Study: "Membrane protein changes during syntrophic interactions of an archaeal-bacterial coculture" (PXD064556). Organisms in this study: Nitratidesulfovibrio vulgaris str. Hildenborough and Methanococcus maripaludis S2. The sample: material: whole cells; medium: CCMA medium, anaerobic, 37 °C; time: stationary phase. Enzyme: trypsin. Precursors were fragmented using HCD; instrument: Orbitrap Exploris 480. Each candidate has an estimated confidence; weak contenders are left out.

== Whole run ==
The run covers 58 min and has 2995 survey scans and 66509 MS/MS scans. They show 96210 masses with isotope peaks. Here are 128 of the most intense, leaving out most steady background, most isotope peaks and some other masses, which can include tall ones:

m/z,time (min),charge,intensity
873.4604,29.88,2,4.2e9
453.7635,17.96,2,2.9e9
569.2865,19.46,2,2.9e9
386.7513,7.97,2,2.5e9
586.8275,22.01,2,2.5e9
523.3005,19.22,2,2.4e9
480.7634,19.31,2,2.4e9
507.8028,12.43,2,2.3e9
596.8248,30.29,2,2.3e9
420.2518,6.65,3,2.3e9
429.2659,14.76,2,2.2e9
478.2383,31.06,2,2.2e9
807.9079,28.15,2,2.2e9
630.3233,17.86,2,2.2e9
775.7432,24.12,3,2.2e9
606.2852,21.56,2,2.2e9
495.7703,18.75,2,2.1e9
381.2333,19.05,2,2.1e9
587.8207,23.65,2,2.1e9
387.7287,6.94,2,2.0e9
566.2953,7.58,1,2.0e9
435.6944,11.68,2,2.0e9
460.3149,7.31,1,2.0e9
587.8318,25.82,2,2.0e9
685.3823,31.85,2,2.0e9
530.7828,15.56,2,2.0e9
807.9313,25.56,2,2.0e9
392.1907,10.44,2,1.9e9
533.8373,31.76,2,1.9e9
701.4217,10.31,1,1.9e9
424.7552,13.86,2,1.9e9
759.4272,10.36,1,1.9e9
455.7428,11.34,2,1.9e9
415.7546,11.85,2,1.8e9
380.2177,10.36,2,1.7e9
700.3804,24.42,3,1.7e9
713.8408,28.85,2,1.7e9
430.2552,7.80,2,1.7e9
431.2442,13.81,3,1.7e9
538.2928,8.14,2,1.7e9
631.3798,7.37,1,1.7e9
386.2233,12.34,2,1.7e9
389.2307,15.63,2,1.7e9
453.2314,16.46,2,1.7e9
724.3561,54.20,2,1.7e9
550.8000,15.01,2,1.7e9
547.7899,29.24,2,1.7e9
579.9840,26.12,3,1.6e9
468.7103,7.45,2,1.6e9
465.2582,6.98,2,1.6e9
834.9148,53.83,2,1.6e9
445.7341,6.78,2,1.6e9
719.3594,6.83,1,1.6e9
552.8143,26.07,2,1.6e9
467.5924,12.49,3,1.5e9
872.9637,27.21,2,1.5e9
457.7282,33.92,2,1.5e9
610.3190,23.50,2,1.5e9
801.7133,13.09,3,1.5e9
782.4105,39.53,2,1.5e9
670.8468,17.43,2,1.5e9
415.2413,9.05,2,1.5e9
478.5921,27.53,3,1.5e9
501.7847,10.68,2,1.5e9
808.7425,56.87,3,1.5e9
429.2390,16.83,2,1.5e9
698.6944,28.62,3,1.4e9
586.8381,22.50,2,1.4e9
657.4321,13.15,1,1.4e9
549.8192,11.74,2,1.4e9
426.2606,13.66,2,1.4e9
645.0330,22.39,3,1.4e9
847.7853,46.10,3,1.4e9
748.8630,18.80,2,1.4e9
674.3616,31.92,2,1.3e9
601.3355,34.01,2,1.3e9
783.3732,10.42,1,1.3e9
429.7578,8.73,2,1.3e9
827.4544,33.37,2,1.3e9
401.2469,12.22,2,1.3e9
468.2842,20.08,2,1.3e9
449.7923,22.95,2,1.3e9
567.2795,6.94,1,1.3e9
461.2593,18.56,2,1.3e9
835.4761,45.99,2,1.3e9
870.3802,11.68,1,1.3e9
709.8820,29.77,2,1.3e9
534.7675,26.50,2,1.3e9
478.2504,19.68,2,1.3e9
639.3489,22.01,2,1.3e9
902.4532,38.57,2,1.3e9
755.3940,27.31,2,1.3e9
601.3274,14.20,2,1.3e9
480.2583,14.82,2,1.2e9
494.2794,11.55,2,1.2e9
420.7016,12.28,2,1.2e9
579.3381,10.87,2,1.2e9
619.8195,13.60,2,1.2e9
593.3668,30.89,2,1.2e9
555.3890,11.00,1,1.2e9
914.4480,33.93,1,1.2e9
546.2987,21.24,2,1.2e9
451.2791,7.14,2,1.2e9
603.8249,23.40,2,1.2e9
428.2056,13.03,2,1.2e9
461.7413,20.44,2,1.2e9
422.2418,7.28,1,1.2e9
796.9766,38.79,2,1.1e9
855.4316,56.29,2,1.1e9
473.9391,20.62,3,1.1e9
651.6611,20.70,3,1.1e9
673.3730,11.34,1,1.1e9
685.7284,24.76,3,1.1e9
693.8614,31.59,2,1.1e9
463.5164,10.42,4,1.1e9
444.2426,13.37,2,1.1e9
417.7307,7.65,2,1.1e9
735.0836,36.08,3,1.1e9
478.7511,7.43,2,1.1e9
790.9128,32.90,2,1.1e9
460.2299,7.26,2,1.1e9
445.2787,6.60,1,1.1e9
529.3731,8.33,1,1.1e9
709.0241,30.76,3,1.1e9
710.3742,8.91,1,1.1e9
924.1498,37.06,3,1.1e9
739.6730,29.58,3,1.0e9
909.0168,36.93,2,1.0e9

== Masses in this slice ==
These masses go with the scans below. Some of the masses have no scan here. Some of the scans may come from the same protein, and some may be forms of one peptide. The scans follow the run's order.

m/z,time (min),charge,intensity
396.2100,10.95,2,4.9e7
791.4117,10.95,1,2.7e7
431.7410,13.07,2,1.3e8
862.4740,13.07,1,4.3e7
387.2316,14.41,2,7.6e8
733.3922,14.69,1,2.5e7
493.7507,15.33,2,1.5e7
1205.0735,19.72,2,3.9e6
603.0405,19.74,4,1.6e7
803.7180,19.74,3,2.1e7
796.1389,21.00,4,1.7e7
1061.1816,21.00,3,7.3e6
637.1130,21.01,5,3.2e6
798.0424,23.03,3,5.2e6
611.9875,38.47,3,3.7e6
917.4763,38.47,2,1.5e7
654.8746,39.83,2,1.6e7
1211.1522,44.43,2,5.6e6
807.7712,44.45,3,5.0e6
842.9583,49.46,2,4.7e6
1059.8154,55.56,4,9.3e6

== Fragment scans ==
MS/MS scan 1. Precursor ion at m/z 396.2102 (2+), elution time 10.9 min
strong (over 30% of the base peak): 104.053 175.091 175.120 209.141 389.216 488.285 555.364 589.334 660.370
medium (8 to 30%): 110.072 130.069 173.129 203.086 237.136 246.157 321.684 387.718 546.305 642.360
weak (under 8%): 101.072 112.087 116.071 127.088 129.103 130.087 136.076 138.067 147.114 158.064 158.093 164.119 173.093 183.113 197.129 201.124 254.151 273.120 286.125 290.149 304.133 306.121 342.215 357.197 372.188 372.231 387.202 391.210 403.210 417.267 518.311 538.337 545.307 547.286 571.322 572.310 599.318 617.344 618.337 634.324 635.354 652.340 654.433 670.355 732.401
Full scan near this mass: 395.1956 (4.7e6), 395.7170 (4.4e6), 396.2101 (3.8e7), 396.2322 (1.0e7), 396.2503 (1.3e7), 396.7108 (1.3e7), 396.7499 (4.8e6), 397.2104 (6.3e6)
Assignment: MATVVDR
How sure: secure, 99%
Fragment ions: 104.053 is Imm-M; 112.087 is Imm-R-NH3; 158.093 is y1-NH3; 173.093 is internal AT; 173.129 is internal TV-CO; 175.091 is a2; 175.120 is y1; 183.113 is internal TV-H2O; 201.124 is internal TV; 203.086 is b2; 273.120 is y2-NH3; 286.125 is b3-H2O; 290.149 is y2; 304.133 is b3; 321.684 is y6-H2O 2+; 372.188 is y3-NH3; 387.202 is prec-H2O 2+; 389.216 is y3; 488.285 is y4; 571.322 is y5-H2O; 572.310 is y5-NH3; 589.334 is y5; 642.360 is y6-H2O; 660.370 is y6

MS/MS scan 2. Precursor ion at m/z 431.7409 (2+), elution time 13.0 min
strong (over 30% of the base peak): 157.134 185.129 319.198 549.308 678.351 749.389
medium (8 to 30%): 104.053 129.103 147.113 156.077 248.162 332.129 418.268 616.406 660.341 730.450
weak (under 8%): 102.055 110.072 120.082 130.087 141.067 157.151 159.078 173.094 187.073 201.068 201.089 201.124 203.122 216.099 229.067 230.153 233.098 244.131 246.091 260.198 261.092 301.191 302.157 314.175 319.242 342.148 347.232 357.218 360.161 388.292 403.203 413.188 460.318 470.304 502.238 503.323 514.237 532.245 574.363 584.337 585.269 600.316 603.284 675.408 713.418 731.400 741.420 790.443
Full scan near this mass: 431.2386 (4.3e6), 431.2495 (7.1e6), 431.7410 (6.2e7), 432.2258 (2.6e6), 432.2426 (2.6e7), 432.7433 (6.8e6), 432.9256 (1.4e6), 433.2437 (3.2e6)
Assignment: LAEMVATK
How sure: secure, 99%
Fragment ions: 102.055 is Imm-E; 104.053 is Imm-M; 129.103 is y1-H2O; 130.087 is y1-NH3; 147.113 is y1; 157.134 is a2; 173.094 is internal AT; 185.129 is b2; 201.089 is internal AE; 201.124 is y4-NH3 2+; 230.153 is y2-H2O; 233.098 is internal EM-CO; 248.162 is y2; 261.092 is internal EM; 301.191 is y3-H2O; 302.157 is internal MVA; 314.175 is b3; 319.198 is y3; 332.129 is internal AEM; 342.148 is internal EMV-H2O; 360.161 is internal EMV; 403.203 is internal MVAT; 418.268 is y4; 549.308 is y5; 660.341 is y6-H2O; 678.351 is y6; 749.389 is y7

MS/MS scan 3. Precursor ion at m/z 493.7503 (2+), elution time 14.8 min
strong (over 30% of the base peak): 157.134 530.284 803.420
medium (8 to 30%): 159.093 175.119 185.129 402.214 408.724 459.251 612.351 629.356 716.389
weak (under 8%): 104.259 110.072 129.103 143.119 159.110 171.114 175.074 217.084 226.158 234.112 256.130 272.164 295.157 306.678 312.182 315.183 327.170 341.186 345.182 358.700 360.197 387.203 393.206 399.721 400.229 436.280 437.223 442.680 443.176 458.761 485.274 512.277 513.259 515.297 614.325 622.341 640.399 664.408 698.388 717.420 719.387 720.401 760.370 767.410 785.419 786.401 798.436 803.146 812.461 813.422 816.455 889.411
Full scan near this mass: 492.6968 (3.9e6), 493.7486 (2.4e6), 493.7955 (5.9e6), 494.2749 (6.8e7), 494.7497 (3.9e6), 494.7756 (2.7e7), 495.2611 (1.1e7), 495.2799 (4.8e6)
Assignment: GMWPKPDR
How sure: probable, 90%
Fragment ions: 159.093 is Imm-W; 175.119 is y1; 306.678 is y5 2+; 387.203 is y3; 399.721 is y6 2+; 515.297 is y4; 612.351 is y5; 798.436 is y6
Likely interfering peptide: AISSVAFHR [z=2] - 185.129 is b2; 272.164 is b3; 312.182 is y2; 459.251 is y3; 530.284 is y4; 629.356 is y5; 716.389 is y6; 803.420 is y7

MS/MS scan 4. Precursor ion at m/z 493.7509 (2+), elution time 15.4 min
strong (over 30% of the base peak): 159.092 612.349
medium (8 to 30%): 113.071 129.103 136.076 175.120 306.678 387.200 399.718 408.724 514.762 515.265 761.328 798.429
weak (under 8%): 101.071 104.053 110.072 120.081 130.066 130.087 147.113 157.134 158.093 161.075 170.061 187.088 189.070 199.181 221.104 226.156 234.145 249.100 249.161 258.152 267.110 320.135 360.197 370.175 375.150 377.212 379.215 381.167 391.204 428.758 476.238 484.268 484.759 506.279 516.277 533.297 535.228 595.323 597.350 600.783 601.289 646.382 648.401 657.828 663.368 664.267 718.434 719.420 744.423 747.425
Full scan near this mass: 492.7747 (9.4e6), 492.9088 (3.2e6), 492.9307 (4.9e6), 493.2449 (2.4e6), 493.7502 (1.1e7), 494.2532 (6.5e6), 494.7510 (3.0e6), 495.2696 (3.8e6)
Same precursor as scan 3. The peaks in common include scan 3's y1, y3, y5, y5 2+, y6 and y6 2+.
Assignment: GMWPKPDR
How sure: secure, 99%
Fragment ions: 104.053 is Imm-M; 158.093 is y1-NH3; 159.092 is Imm-W; 161.075 is a2; 175.120 is y1; 189.070 is b2; 226.156 is internal PK; 258.152 is y4 2+; 306.678 is y5 2+; 370.175 is y3-NH3; 375.150 is b3; 387.200 is y3; 391.204 is y6-NH3 2+; 399.718 is y6 2+; 595.323 is y5-NH3; 612.349 is y5; 798.429 is y6

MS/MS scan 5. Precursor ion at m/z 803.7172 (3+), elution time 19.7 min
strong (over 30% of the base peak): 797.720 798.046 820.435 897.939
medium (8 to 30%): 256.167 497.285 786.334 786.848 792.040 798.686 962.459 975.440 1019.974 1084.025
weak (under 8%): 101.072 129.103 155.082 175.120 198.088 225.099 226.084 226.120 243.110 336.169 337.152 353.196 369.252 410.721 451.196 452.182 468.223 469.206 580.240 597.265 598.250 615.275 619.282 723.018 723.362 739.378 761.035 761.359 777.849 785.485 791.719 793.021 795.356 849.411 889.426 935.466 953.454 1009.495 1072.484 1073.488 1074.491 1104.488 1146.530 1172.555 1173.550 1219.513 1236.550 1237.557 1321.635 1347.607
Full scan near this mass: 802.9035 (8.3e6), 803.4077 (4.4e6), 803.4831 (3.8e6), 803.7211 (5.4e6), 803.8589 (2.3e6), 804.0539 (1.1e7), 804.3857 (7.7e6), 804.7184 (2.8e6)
Assignment: QNKDEPGYRPMSADPGSSVAFR
How sure: probable, 90%
Fragment ions: 101.072 is a1; 155.082 is internal PG; 175.120 is y1; 225.099 is b2-H2O; 226.084 is b2-NH3; 243.110 is b2; 353.196 is b3-H2O; 410.721 is y8 2+; 468.223 is b4-H2O; 469.206 is b4-NH3; 597.265 is b5-H2O; 598.250 is b5-NH3; 615.275 is b5; 723.018 is y20 3+; 761.035 is y21 3+; 786.848 is b14-NH3 2+; 795.356 is b14 2+; 797.720 is prec-H2O 3+; 798.046 is prec-NH3 3+; 820.435 is y8; 849.411 is y16 2+; 889.426 is y17-NH3 2+; 897.939 is y17 2+; 935.466 is y9; 953.454 is y18-H2O 2+; 962.459 is y18 2+; 1019.974 is y19 2+; 1084.025 is y20 2+; 1321.635 is y13
Likely interfering peptide: AALIYGQM(ox)NEPPGAR [z=2] - 256.167 is b3; 369.252 is b4; 497.285 is y5; 1072.484 is y10

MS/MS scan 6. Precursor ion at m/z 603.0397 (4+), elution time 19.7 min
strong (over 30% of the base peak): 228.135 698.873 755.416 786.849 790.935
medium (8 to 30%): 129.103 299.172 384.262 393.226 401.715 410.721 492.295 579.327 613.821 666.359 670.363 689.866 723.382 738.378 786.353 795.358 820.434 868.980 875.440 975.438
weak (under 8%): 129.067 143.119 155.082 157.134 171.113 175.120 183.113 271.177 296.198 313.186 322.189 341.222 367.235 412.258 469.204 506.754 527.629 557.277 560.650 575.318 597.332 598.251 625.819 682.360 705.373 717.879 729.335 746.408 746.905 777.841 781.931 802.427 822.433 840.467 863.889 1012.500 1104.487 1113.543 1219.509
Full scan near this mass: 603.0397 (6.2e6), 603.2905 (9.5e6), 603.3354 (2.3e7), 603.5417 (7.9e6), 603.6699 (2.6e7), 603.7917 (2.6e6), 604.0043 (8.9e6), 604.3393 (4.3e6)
Same neutral mass as scan 5, at another charge and at about the same time. Recurring here: scan 5's b14 2+, y1, y8 and y8 2+.
Assignment: QNKDEPGYRPMSADPGSSVAFR
How sure: probable, 90%
Fragment ions: 175.120 is y1; 322.189 is y2; 393.226 is y3; 401.715 is y8-H2O 2+; 410.721 is y8 2+; 469.204 is b4-NH3; 492.295 is y4; 579.327 is y5; 598.251 is b5-NH3; 666.359 is y6; 705.373 is y7-H2O; 723.382 is y7; 729.335 is b13-NH3 2+; 786.353 is b14-H2O 2+; 786.849 is b14-NH3 2+; 795.358 is b14 2+; 802.427 is y8-H2O; 820.434 is y8; 863.889 is b16-NH3 2+
Likely interfering peptide: AGVALGLLTHHYGNKEK [z=3] - 129.067 is b2; 228.135 is b3; 299.172 is b4; 412.258 is b5; 575.318 is y5; 738.378 is y6; 875.440 is y7; 1012.500 is y8; 1113.543 is y9

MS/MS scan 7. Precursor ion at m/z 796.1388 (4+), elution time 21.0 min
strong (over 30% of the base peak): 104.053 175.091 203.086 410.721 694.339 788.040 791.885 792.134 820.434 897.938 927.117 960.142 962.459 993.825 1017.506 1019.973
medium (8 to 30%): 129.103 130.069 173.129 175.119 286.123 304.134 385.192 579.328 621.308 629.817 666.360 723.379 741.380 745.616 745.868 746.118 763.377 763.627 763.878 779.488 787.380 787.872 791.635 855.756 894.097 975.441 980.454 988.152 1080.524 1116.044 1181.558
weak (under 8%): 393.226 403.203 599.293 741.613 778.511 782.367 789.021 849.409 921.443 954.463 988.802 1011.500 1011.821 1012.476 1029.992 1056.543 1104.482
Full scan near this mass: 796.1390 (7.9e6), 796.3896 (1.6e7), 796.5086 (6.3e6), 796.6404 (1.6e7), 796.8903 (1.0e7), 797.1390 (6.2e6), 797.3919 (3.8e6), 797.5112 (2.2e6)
Compared with scan 5, this peptide measures about 772.40 Da heavier. Shared peaks include that scan's y1, y8, y8 2+, y16 2+, y17 2+, y18 2+ and y19 2+. Shifted by that mass, divided by the ion's charge: that scan's b14 2+ to 1181.558 (b21 2+ here).
Assignment: MATVVDRQNKDEPGYRPMSADPGSSVAFR
How sure: secure, 99%
Fragment ions: 104.053 is Imm-M; 175.091 is a2; 175.119 is y1; 203.086 is b2; 286.123 is b3-H2O; 304.134 is b3; 385.192 is b4-H2O; 393.226 is y3; 403.203 is b4; 410.721 is y8 2+; 579.328 is y5; 599.293 is b6-H2O; 621.308 is b11-NH3 2+; 629.817 is b11 2+; 666.360 is y6; 694.339 is b12 2+; 723.379 is y7; 745.616 is y27 4+; 745.868 is y27 4+ 13C; 746.118 is y27 4+ 13C2; 763.377 is y28 4+; 763.627 is y28 4+ 13C; 763.878 is y28 4+ 13C2; 788.040 is b21 3+; 791.635 is prec-H2O 4+; 791.885 is prec-NH3 4+; 792.134 is prec-NH3 4+ 13C; 820.434 is y8; 849.409 is y16 2+; 855.756 is y23 3+; 894.097 is y24 3+; 897.938 is y17 2+; 927.117 is y25 3+; 960.142 is y26 3+; 962.459 is y18 2+; 993.825 is y27 3+; 1017.506 is y28 3+; 1019.973 is y19 2+; 1181.558 is b21 2+

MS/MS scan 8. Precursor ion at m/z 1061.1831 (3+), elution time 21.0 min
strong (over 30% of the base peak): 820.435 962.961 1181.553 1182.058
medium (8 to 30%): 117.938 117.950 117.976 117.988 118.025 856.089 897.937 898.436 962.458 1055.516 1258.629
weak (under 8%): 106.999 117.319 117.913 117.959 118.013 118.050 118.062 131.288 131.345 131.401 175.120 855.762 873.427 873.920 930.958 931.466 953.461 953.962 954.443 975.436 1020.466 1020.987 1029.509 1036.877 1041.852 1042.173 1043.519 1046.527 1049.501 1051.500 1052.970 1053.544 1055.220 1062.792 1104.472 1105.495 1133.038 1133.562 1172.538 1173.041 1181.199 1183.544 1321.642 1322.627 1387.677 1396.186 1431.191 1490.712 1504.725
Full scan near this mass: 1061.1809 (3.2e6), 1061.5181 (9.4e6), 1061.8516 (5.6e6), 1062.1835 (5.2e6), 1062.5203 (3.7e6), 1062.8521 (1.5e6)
Same neutral mass as scan 7, at another charge and at about the same time. The peaks in common include that scan's b21 2+, y1, y8, y17 2+ and y18 2+.
Assignment: MATVVDRQNKDEPGYRPMSADPGSSVAFR
How sure: uncertain, 60%
Fragment ions: 175.120 is y1; 820.435 is y8; 897.937 is y17 2+; 898.436 is y17 2+ 13C; 930.958 is b16 2+; 931.466 is b16 2+ 13C; 953.461 is y18-H2O 2+; 953.962 is y18-H2O 2+ 13C; 962.458 is y18 2+; 962.961 is y18 2+ 13C; 1173.041 is b21-NH3 2+; 1181.553 is b21 2+; 1182.058 is b21 2+ 13C; 1258.629 is b11; 1387.677 is b12; 1431.191 is y26-NH3 2+

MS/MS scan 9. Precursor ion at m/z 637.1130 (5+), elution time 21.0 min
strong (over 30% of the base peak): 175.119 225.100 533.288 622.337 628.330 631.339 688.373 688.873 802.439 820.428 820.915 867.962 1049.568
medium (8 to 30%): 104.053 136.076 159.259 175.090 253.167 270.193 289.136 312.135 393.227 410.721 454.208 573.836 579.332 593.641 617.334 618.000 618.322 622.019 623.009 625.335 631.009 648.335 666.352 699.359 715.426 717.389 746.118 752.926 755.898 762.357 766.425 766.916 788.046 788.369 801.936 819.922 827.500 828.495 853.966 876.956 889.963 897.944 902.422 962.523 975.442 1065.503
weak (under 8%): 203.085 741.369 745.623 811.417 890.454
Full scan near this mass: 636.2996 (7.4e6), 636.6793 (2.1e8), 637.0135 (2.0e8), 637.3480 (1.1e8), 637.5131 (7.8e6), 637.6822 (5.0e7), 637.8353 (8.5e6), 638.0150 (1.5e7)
Same neutral mass as scan 7, at another charge and at about the same time. The peaks in common include scan 7's b21 3+, y1, y3, y5, y6, y8, y8 2+ and y17 2+.
Assignment: MATVVDRQNKDEPGYRPMSADPGSSVAFR
How sure: probable, 90%
Fragment ions: 104.053 is Imm-M; 136.076 is Imm-Y; 175.090 is a2; 175.119 is y1; 203.085 is b2; 393.227 is y3; 410.721 is y8 2+; 579.332 is y5; 648.335 is y6-H2O; 666.352 is y6; 762.357 is b14-H2O 2+; 788.046 is b21 3+; 820.428 is y8; 897.944 is y17 2+

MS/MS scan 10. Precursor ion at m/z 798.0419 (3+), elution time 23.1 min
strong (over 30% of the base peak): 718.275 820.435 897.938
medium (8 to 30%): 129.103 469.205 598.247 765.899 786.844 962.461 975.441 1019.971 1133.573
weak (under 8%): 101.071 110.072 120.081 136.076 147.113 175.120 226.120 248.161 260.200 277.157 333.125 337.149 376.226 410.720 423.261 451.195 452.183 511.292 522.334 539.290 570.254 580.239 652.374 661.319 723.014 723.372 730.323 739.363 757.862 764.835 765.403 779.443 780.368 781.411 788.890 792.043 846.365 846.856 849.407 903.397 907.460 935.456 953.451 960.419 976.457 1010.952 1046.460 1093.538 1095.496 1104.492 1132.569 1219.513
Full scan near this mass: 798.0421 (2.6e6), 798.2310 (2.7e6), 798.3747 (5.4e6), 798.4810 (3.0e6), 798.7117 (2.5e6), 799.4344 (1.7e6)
Against scan 6, the neutral mass is about 17.03 Da lighter. Recurring here: scan 6's y1, y7, y8 and y8 2+. Moved by the same mass, divided by the ion's charge: that scan's b14 2+ to 786.844.
Assignment: (pyro)-QNKDEPGYRPMSADPGSSVAFR
How sure: secure, 99%
Fragment ions: 101.071 is Imm-Q; 120.081 is Imm-F; 136.076 is Imm-Y; 175.120 is y1; 337.149 is b3-NH3; 410.720 is y8 2+; 451.195 is b4-H2O; 452.183 is b4-NH3; 469.205 is b4; 570.254 is a5; 580.239 is b5-H2O; 598.247 is b5; 661.319 is y13 2+; 723.014 is y20 3+; 723.372 is y7; 739.363 is y14 2+; 786.844 is b14 2+; 792.043 is prec-H2O 3+; 820.435 is y8; 849.407 is y16 2+; 897.938 is y17 2+; 935.456 is y9; 953.451 is y18-H2O 2+; 962.461 is y18 2+; 1010.952 is y19-H2O 2+; 1019.971 is y19 2+; 1093.538 is y11

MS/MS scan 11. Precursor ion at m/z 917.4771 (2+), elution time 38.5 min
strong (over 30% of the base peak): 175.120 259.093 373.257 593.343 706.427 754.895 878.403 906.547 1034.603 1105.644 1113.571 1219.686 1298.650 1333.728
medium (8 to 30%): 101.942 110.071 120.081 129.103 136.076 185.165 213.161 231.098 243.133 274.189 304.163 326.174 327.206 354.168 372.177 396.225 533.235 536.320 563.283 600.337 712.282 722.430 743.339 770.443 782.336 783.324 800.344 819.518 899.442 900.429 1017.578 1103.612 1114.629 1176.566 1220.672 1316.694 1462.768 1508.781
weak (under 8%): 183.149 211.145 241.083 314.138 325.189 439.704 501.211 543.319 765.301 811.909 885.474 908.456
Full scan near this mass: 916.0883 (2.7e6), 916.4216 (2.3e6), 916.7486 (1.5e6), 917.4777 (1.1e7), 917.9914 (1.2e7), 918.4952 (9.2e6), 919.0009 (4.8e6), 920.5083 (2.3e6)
Assignment: EELENNAQSILGYVVR
How sure: secure, 99%
Fragment ions: 136.076 is Imm-Y; 175.120 is y1; 231.098 is a2; 241.083 is b2-H2O; 243.133 is internal EL; 259.093 is b2; 274.189 is y2; 354.168 is b3-H2O; 372.177 is b3; 373.257 is y3; 536.320 is y4; 593.343 is y5; 706.427 is y6; 712.282 is b6-NH3; 782.336 is b7-H2O; 783.324 is b7-NH3; 800.344 is b7; 819.518 is y7; 906.547 is y8; 1017.578 is y9-NH3; 1034.603 is y9; 1105.644 is y10; 1219.686 is y11; 1316.694 is y12-NH3; 1333.728 is y12; 1462.768 is y13

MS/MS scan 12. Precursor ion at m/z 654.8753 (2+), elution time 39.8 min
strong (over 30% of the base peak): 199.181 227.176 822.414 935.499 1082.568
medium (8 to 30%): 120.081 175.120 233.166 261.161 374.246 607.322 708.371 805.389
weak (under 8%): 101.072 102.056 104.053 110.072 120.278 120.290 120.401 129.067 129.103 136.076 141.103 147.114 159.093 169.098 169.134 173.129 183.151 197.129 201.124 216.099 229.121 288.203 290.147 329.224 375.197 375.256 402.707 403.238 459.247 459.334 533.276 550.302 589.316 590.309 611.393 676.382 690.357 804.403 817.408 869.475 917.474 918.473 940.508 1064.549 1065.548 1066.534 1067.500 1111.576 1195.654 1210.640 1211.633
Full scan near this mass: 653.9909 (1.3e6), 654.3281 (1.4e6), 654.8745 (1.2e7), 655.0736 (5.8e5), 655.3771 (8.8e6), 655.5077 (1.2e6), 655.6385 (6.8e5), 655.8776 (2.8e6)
Assignment: IIFINTGFLDR
How sure: secure, 99%
Fragment ions: 120.081 is Imm-F; 175.120 is y1; 199.181 is a2; 201.124 is internal LD-CO; 216.099 is internal NT; 227.176 is b2; 229.121 is internal LD; 233.166 is internal IF-CO; 261.161 is internal IF; 290.147 is y2; 374.246 is b3; 402.707 is y7-H2O 2+; 459.247 is y8-H2O 2+; 533.276 is y4-NH3; 550.302 is y4; 589.316 is y5-H2O; 607.322 is y5; 690.357 is y6-H2O; 708.371 is y6; 804.403 is y7-H2O; 805.389 is y7-NH3; 822.414 is y7; 918.473 is y8-NH3; 935.499 is y8; 1064.549 is y9-H2O; 1065.548 is y9-NH3; 1082.568 is y9; 1195.654 is y10

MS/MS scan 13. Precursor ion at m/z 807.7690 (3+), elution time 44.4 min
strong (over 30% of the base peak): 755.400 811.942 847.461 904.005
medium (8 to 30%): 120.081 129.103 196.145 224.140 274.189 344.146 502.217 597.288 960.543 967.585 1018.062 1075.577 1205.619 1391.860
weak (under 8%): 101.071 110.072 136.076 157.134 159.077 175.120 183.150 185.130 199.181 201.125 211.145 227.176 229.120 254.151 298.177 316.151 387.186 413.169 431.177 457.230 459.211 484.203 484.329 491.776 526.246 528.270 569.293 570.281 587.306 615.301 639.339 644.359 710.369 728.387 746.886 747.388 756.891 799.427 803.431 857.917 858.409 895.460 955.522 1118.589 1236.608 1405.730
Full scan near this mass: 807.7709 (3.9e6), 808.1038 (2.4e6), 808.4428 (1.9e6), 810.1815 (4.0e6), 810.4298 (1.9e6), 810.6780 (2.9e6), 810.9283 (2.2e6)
Assignment: ASLDDLLALPLMGEARPSPAEVR
How sure: probable, 95%
Fragment ions: 157.134 is internal LA-CO; 159.077 is b2; 175.120 is y1; 183.150 is internal LP-CO; 185.130 is internal LA; 199.181 is internal LL-CO; 201.125 is internal SL; 211.145 is internal LP; 227.176 is internal LL; 229.120 is internal LD; 254.151 is b3-H2O; 274.189 is y2; 316.151 is internal SLD; 344.146 is internal LDD; 387.186 is b4; 431.177 is internal SLDD; 457.230 is internal LDDL; 484.203 is b5-H2O; 491.776 is y9 2+; 502.217 is b5; 587.306 is a6; 597.288 is b6-H2O; 615.301 is b6; 710.369 is b7-H2O; 728.387 is b7; 746.886 is y14-NH3 2+; 747.388 is y14-NH3 2+ 13C; 799.427 is b8; 803.431 is y15-NH3 2+; 811.942 is y15 2+; 847.461 is y16 2+; 904.005 is y17 2+; 960.543 is y18 2+; 1018.062 is y19 2+; 1075.577 is y20 2+

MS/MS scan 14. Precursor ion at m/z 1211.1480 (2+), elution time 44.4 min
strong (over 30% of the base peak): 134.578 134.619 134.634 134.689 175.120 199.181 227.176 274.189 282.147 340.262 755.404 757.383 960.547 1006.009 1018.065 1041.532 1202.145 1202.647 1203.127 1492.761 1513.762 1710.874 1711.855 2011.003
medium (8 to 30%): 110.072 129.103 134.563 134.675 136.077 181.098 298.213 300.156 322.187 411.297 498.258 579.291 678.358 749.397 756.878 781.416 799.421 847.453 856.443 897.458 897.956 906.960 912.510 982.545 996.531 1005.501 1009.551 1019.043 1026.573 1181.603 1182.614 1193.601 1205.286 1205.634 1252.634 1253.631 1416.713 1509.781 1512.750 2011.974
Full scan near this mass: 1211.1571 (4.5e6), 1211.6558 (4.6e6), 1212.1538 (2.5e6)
The same neutral mass as scan 13, in a different charge state and at about the same time. The peaks in common include scan 13's b8, y1, y2, y16 2+, y18 2+ and y19 2+.
Assignment: ASLDDLLALPLMGEARPSPAEVR
How sure: probable, 90%
Fragment ions: 175.120 is y1; 274.189 is y2; 282.147 is internal PSP; 298.213 is internal LLA; 300.156 is internal AEV; 755.404 is y7; 781.416 is b8-H2O; 799.421 is b8; 847.453 is y16 2+; 912.510 is b9; 960.547 is y18 2+; 982.545 is y9; 1009.551 is b10; 1018.065 is y19 2+; 1202.145 is prec-H2O 2+; 1202.647 is prec-NH3 2+; 1492.761 is b15-H2O; 1509.781 is y14
Likely interfering peptide: LIIAPTTPTPYAGDFLAVQEFR [z=2] - 227.176 is b2; 322.187 is y2; 340.262 is b3; 411.297 is b4; 579.291 is y4; 678.358 is y5; 749.397 is y6; 1181.603 is y10; 1252.634 is y11; 1512.750 is y13

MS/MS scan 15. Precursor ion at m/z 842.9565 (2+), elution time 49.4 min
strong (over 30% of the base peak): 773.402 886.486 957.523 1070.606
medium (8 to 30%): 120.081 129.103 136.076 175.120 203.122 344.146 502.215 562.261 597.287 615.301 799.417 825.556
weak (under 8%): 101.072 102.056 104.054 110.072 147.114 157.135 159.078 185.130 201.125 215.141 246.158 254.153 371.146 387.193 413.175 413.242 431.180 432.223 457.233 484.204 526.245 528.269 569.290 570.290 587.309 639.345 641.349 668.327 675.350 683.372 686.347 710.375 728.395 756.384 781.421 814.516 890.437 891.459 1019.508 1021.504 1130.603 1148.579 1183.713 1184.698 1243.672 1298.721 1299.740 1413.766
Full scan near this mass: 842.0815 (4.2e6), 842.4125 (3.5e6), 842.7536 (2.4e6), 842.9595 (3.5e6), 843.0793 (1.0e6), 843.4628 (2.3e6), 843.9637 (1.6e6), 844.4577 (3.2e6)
Against scan 14, the neutral mass is about 736.38 Da lighter. Shared peaks include scan 14's b8 and y1. Shifted by that mass: scan 14's y9 to 246.158 (y2 here), y14 to 773.402 (y7 here).
Assignment: ASLDDLLALPLMGEAR
How sure: secure, 99%
Fragment ions: 102.056 is Imm-E; 104.054 is Imm-M; 157.135 is internal LA-CO; 159.078 is b2; 175.120 is y1; 185.130 is internal LA; 201.125 is internal SL; 246.158 is y2; 254.153 is b3-H2O; 344.146 is internal LDD; 387.193 is b4; 413.242 is internal DLLA; 431.180 is internal SLDD; 432.223 is y4; 457.233 is internal LDDL; 484.204 is b5-H2O; 502.215 is b5; 587.309 is a6; 597.287 is b6-H2O; 615.301 is b6; 641.349 is y12-NH3 2+; 710.375 is b7-H2O; 728.395 is b7; 756.384 is y7-NH3; 773.402 is y7; 781.421 is b8-H2O; 799.417 is b8; 886.486 is y8; 957.523 is y9; 1070.606 is y10; 1298.721 is y12; 1413.766 is y13

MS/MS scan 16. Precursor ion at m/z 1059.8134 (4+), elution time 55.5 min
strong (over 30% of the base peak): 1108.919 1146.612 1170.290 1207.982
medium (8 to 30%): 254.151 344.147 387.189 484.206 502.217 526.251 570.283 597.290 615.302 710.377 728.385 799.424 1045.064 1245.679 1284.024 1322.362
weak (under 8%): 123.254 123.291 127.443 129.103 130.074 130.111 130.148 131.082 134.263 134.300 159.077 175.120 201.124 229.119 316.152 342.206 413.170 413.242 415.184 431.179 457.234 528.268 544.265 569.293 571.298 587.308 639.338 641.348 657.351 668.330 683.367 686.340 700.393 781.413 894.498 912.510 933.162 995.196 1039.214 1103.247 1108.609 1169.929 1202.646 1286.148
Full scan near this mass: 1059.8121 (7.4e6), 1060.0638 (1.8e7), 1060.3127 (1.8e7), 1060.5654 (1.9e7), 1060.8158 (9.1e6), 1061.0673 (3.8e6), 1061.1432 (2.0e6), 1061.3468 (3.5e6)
Against scan 13, the neutral mass is about 1814.94 Da heavier. Shared peaks include that scan's b2, b4, b5, b6, b7, b8 and y1.
Assignment: ASLDDLLALPLMGEARPSPAEVREELENNAQSILGYVVR
How sure: probable, 90%
Fragment ions: 131.082 is a2; 159.077 is b2; 175.120 is y1; 201.124 is internal SL; 229.119 is internal LD; 254.151 is b3-H2O; 316.152 is internal SLD; 342.206 is internal DLL; 344.147 is internal LDD; 387.189 is b4; 413.242 is internal DLLA; 431.179 is internal SLDD; 457.234 is internal LDDL; 484.206 is b5-H2O; 502.217 is b5; 587.308 is a6; 597.290 is b6-H2O; 615.302 is b6; 700.393 is a7; 710.377 is b7-H2O; 728.385 is b7; 781.413 is b8-H2O; 799.424 is b8; 894.498 is b9-H2O; 912.510 is b9; 933.162 is y25 3+; 995.196 is y27 3+; 1045.064 is y18 2+; 1108.919 is y30 3+; 1146.612 is y31 3+; 1170.290 is y32 3+; 1202.646 is y11-NH3; 1207.982 is y33 3+; 1245.679 is y34 3+; 1284.024 is y35 3+; 1322.362 is y36 3+

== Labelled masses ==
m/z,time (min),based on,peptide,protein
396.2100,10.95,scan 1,MATVVDR,glcB
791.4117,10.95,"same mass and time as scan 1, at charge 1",MATVVDR,glcB
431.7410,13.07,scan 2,LAEMVATK,glcB
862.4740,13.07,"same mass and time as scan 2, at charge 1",LAEMVATK,glcB
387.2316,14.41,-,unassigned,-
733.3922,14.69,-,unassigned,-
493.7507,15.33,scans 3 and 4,GMWPKPDR,glcB
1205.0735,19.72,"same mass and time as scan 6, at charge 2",QNKDEPGYRPMSADPGSSVAFR,glcB
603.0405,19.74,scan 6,QNKDEPGYRPMSADPGSSVAFR,glcB
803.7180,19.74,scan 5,QNKDEPGYRPMSADPGSSVAFR,glcB
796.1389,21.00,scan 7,MATVVDRQNKDEPGYRPMSADPGSSVAFR,glcB
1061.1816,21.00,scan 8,MATVVDRQNKDEPGYRPMSADPGSSVAFR (uncertain),"glcB, if the peptide is right"
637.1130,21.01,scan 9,MATVVDRQNKDEPGYRPMSADPGSSVAFR,glcB
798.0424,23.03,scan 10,(pyro)-QNKDEPGYRPMSADPGSSVAFR,glcB
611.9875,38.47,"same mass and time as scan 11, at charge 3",EELENNAQSILGYVVR,glcB
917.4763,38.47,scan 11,EELENNAQSILGYVVR,glcB
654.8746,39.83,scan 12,IIFINTGFLDR,glcB
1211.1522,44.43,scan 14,ASLDDLLALPLMGEARPSPAEVR,glcB
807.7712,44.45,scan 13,ASLDDLLALPLMGEARPSPAEVR,glcB
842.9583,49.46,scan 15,ASLDDLLALPLMGEAR,glcB
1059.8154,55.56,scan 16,ASLDDLLALPLMGEARPSPAEVREELENNAQSILGYVVR,glcB

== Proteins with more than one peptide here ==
- Scans 1, 2, 3, 4, 5, 6, 7, 9, 10, 11, 12, 13, 14, 15 and 16: 10 peptides of Malate synthase G (glcB, Q72E78, Nitratidesulfovibrio vulgaris). These scans cover residues 454-464, 515-530, 574-612 and 666-694 of its 729 residues. Scan 8 may belong here too.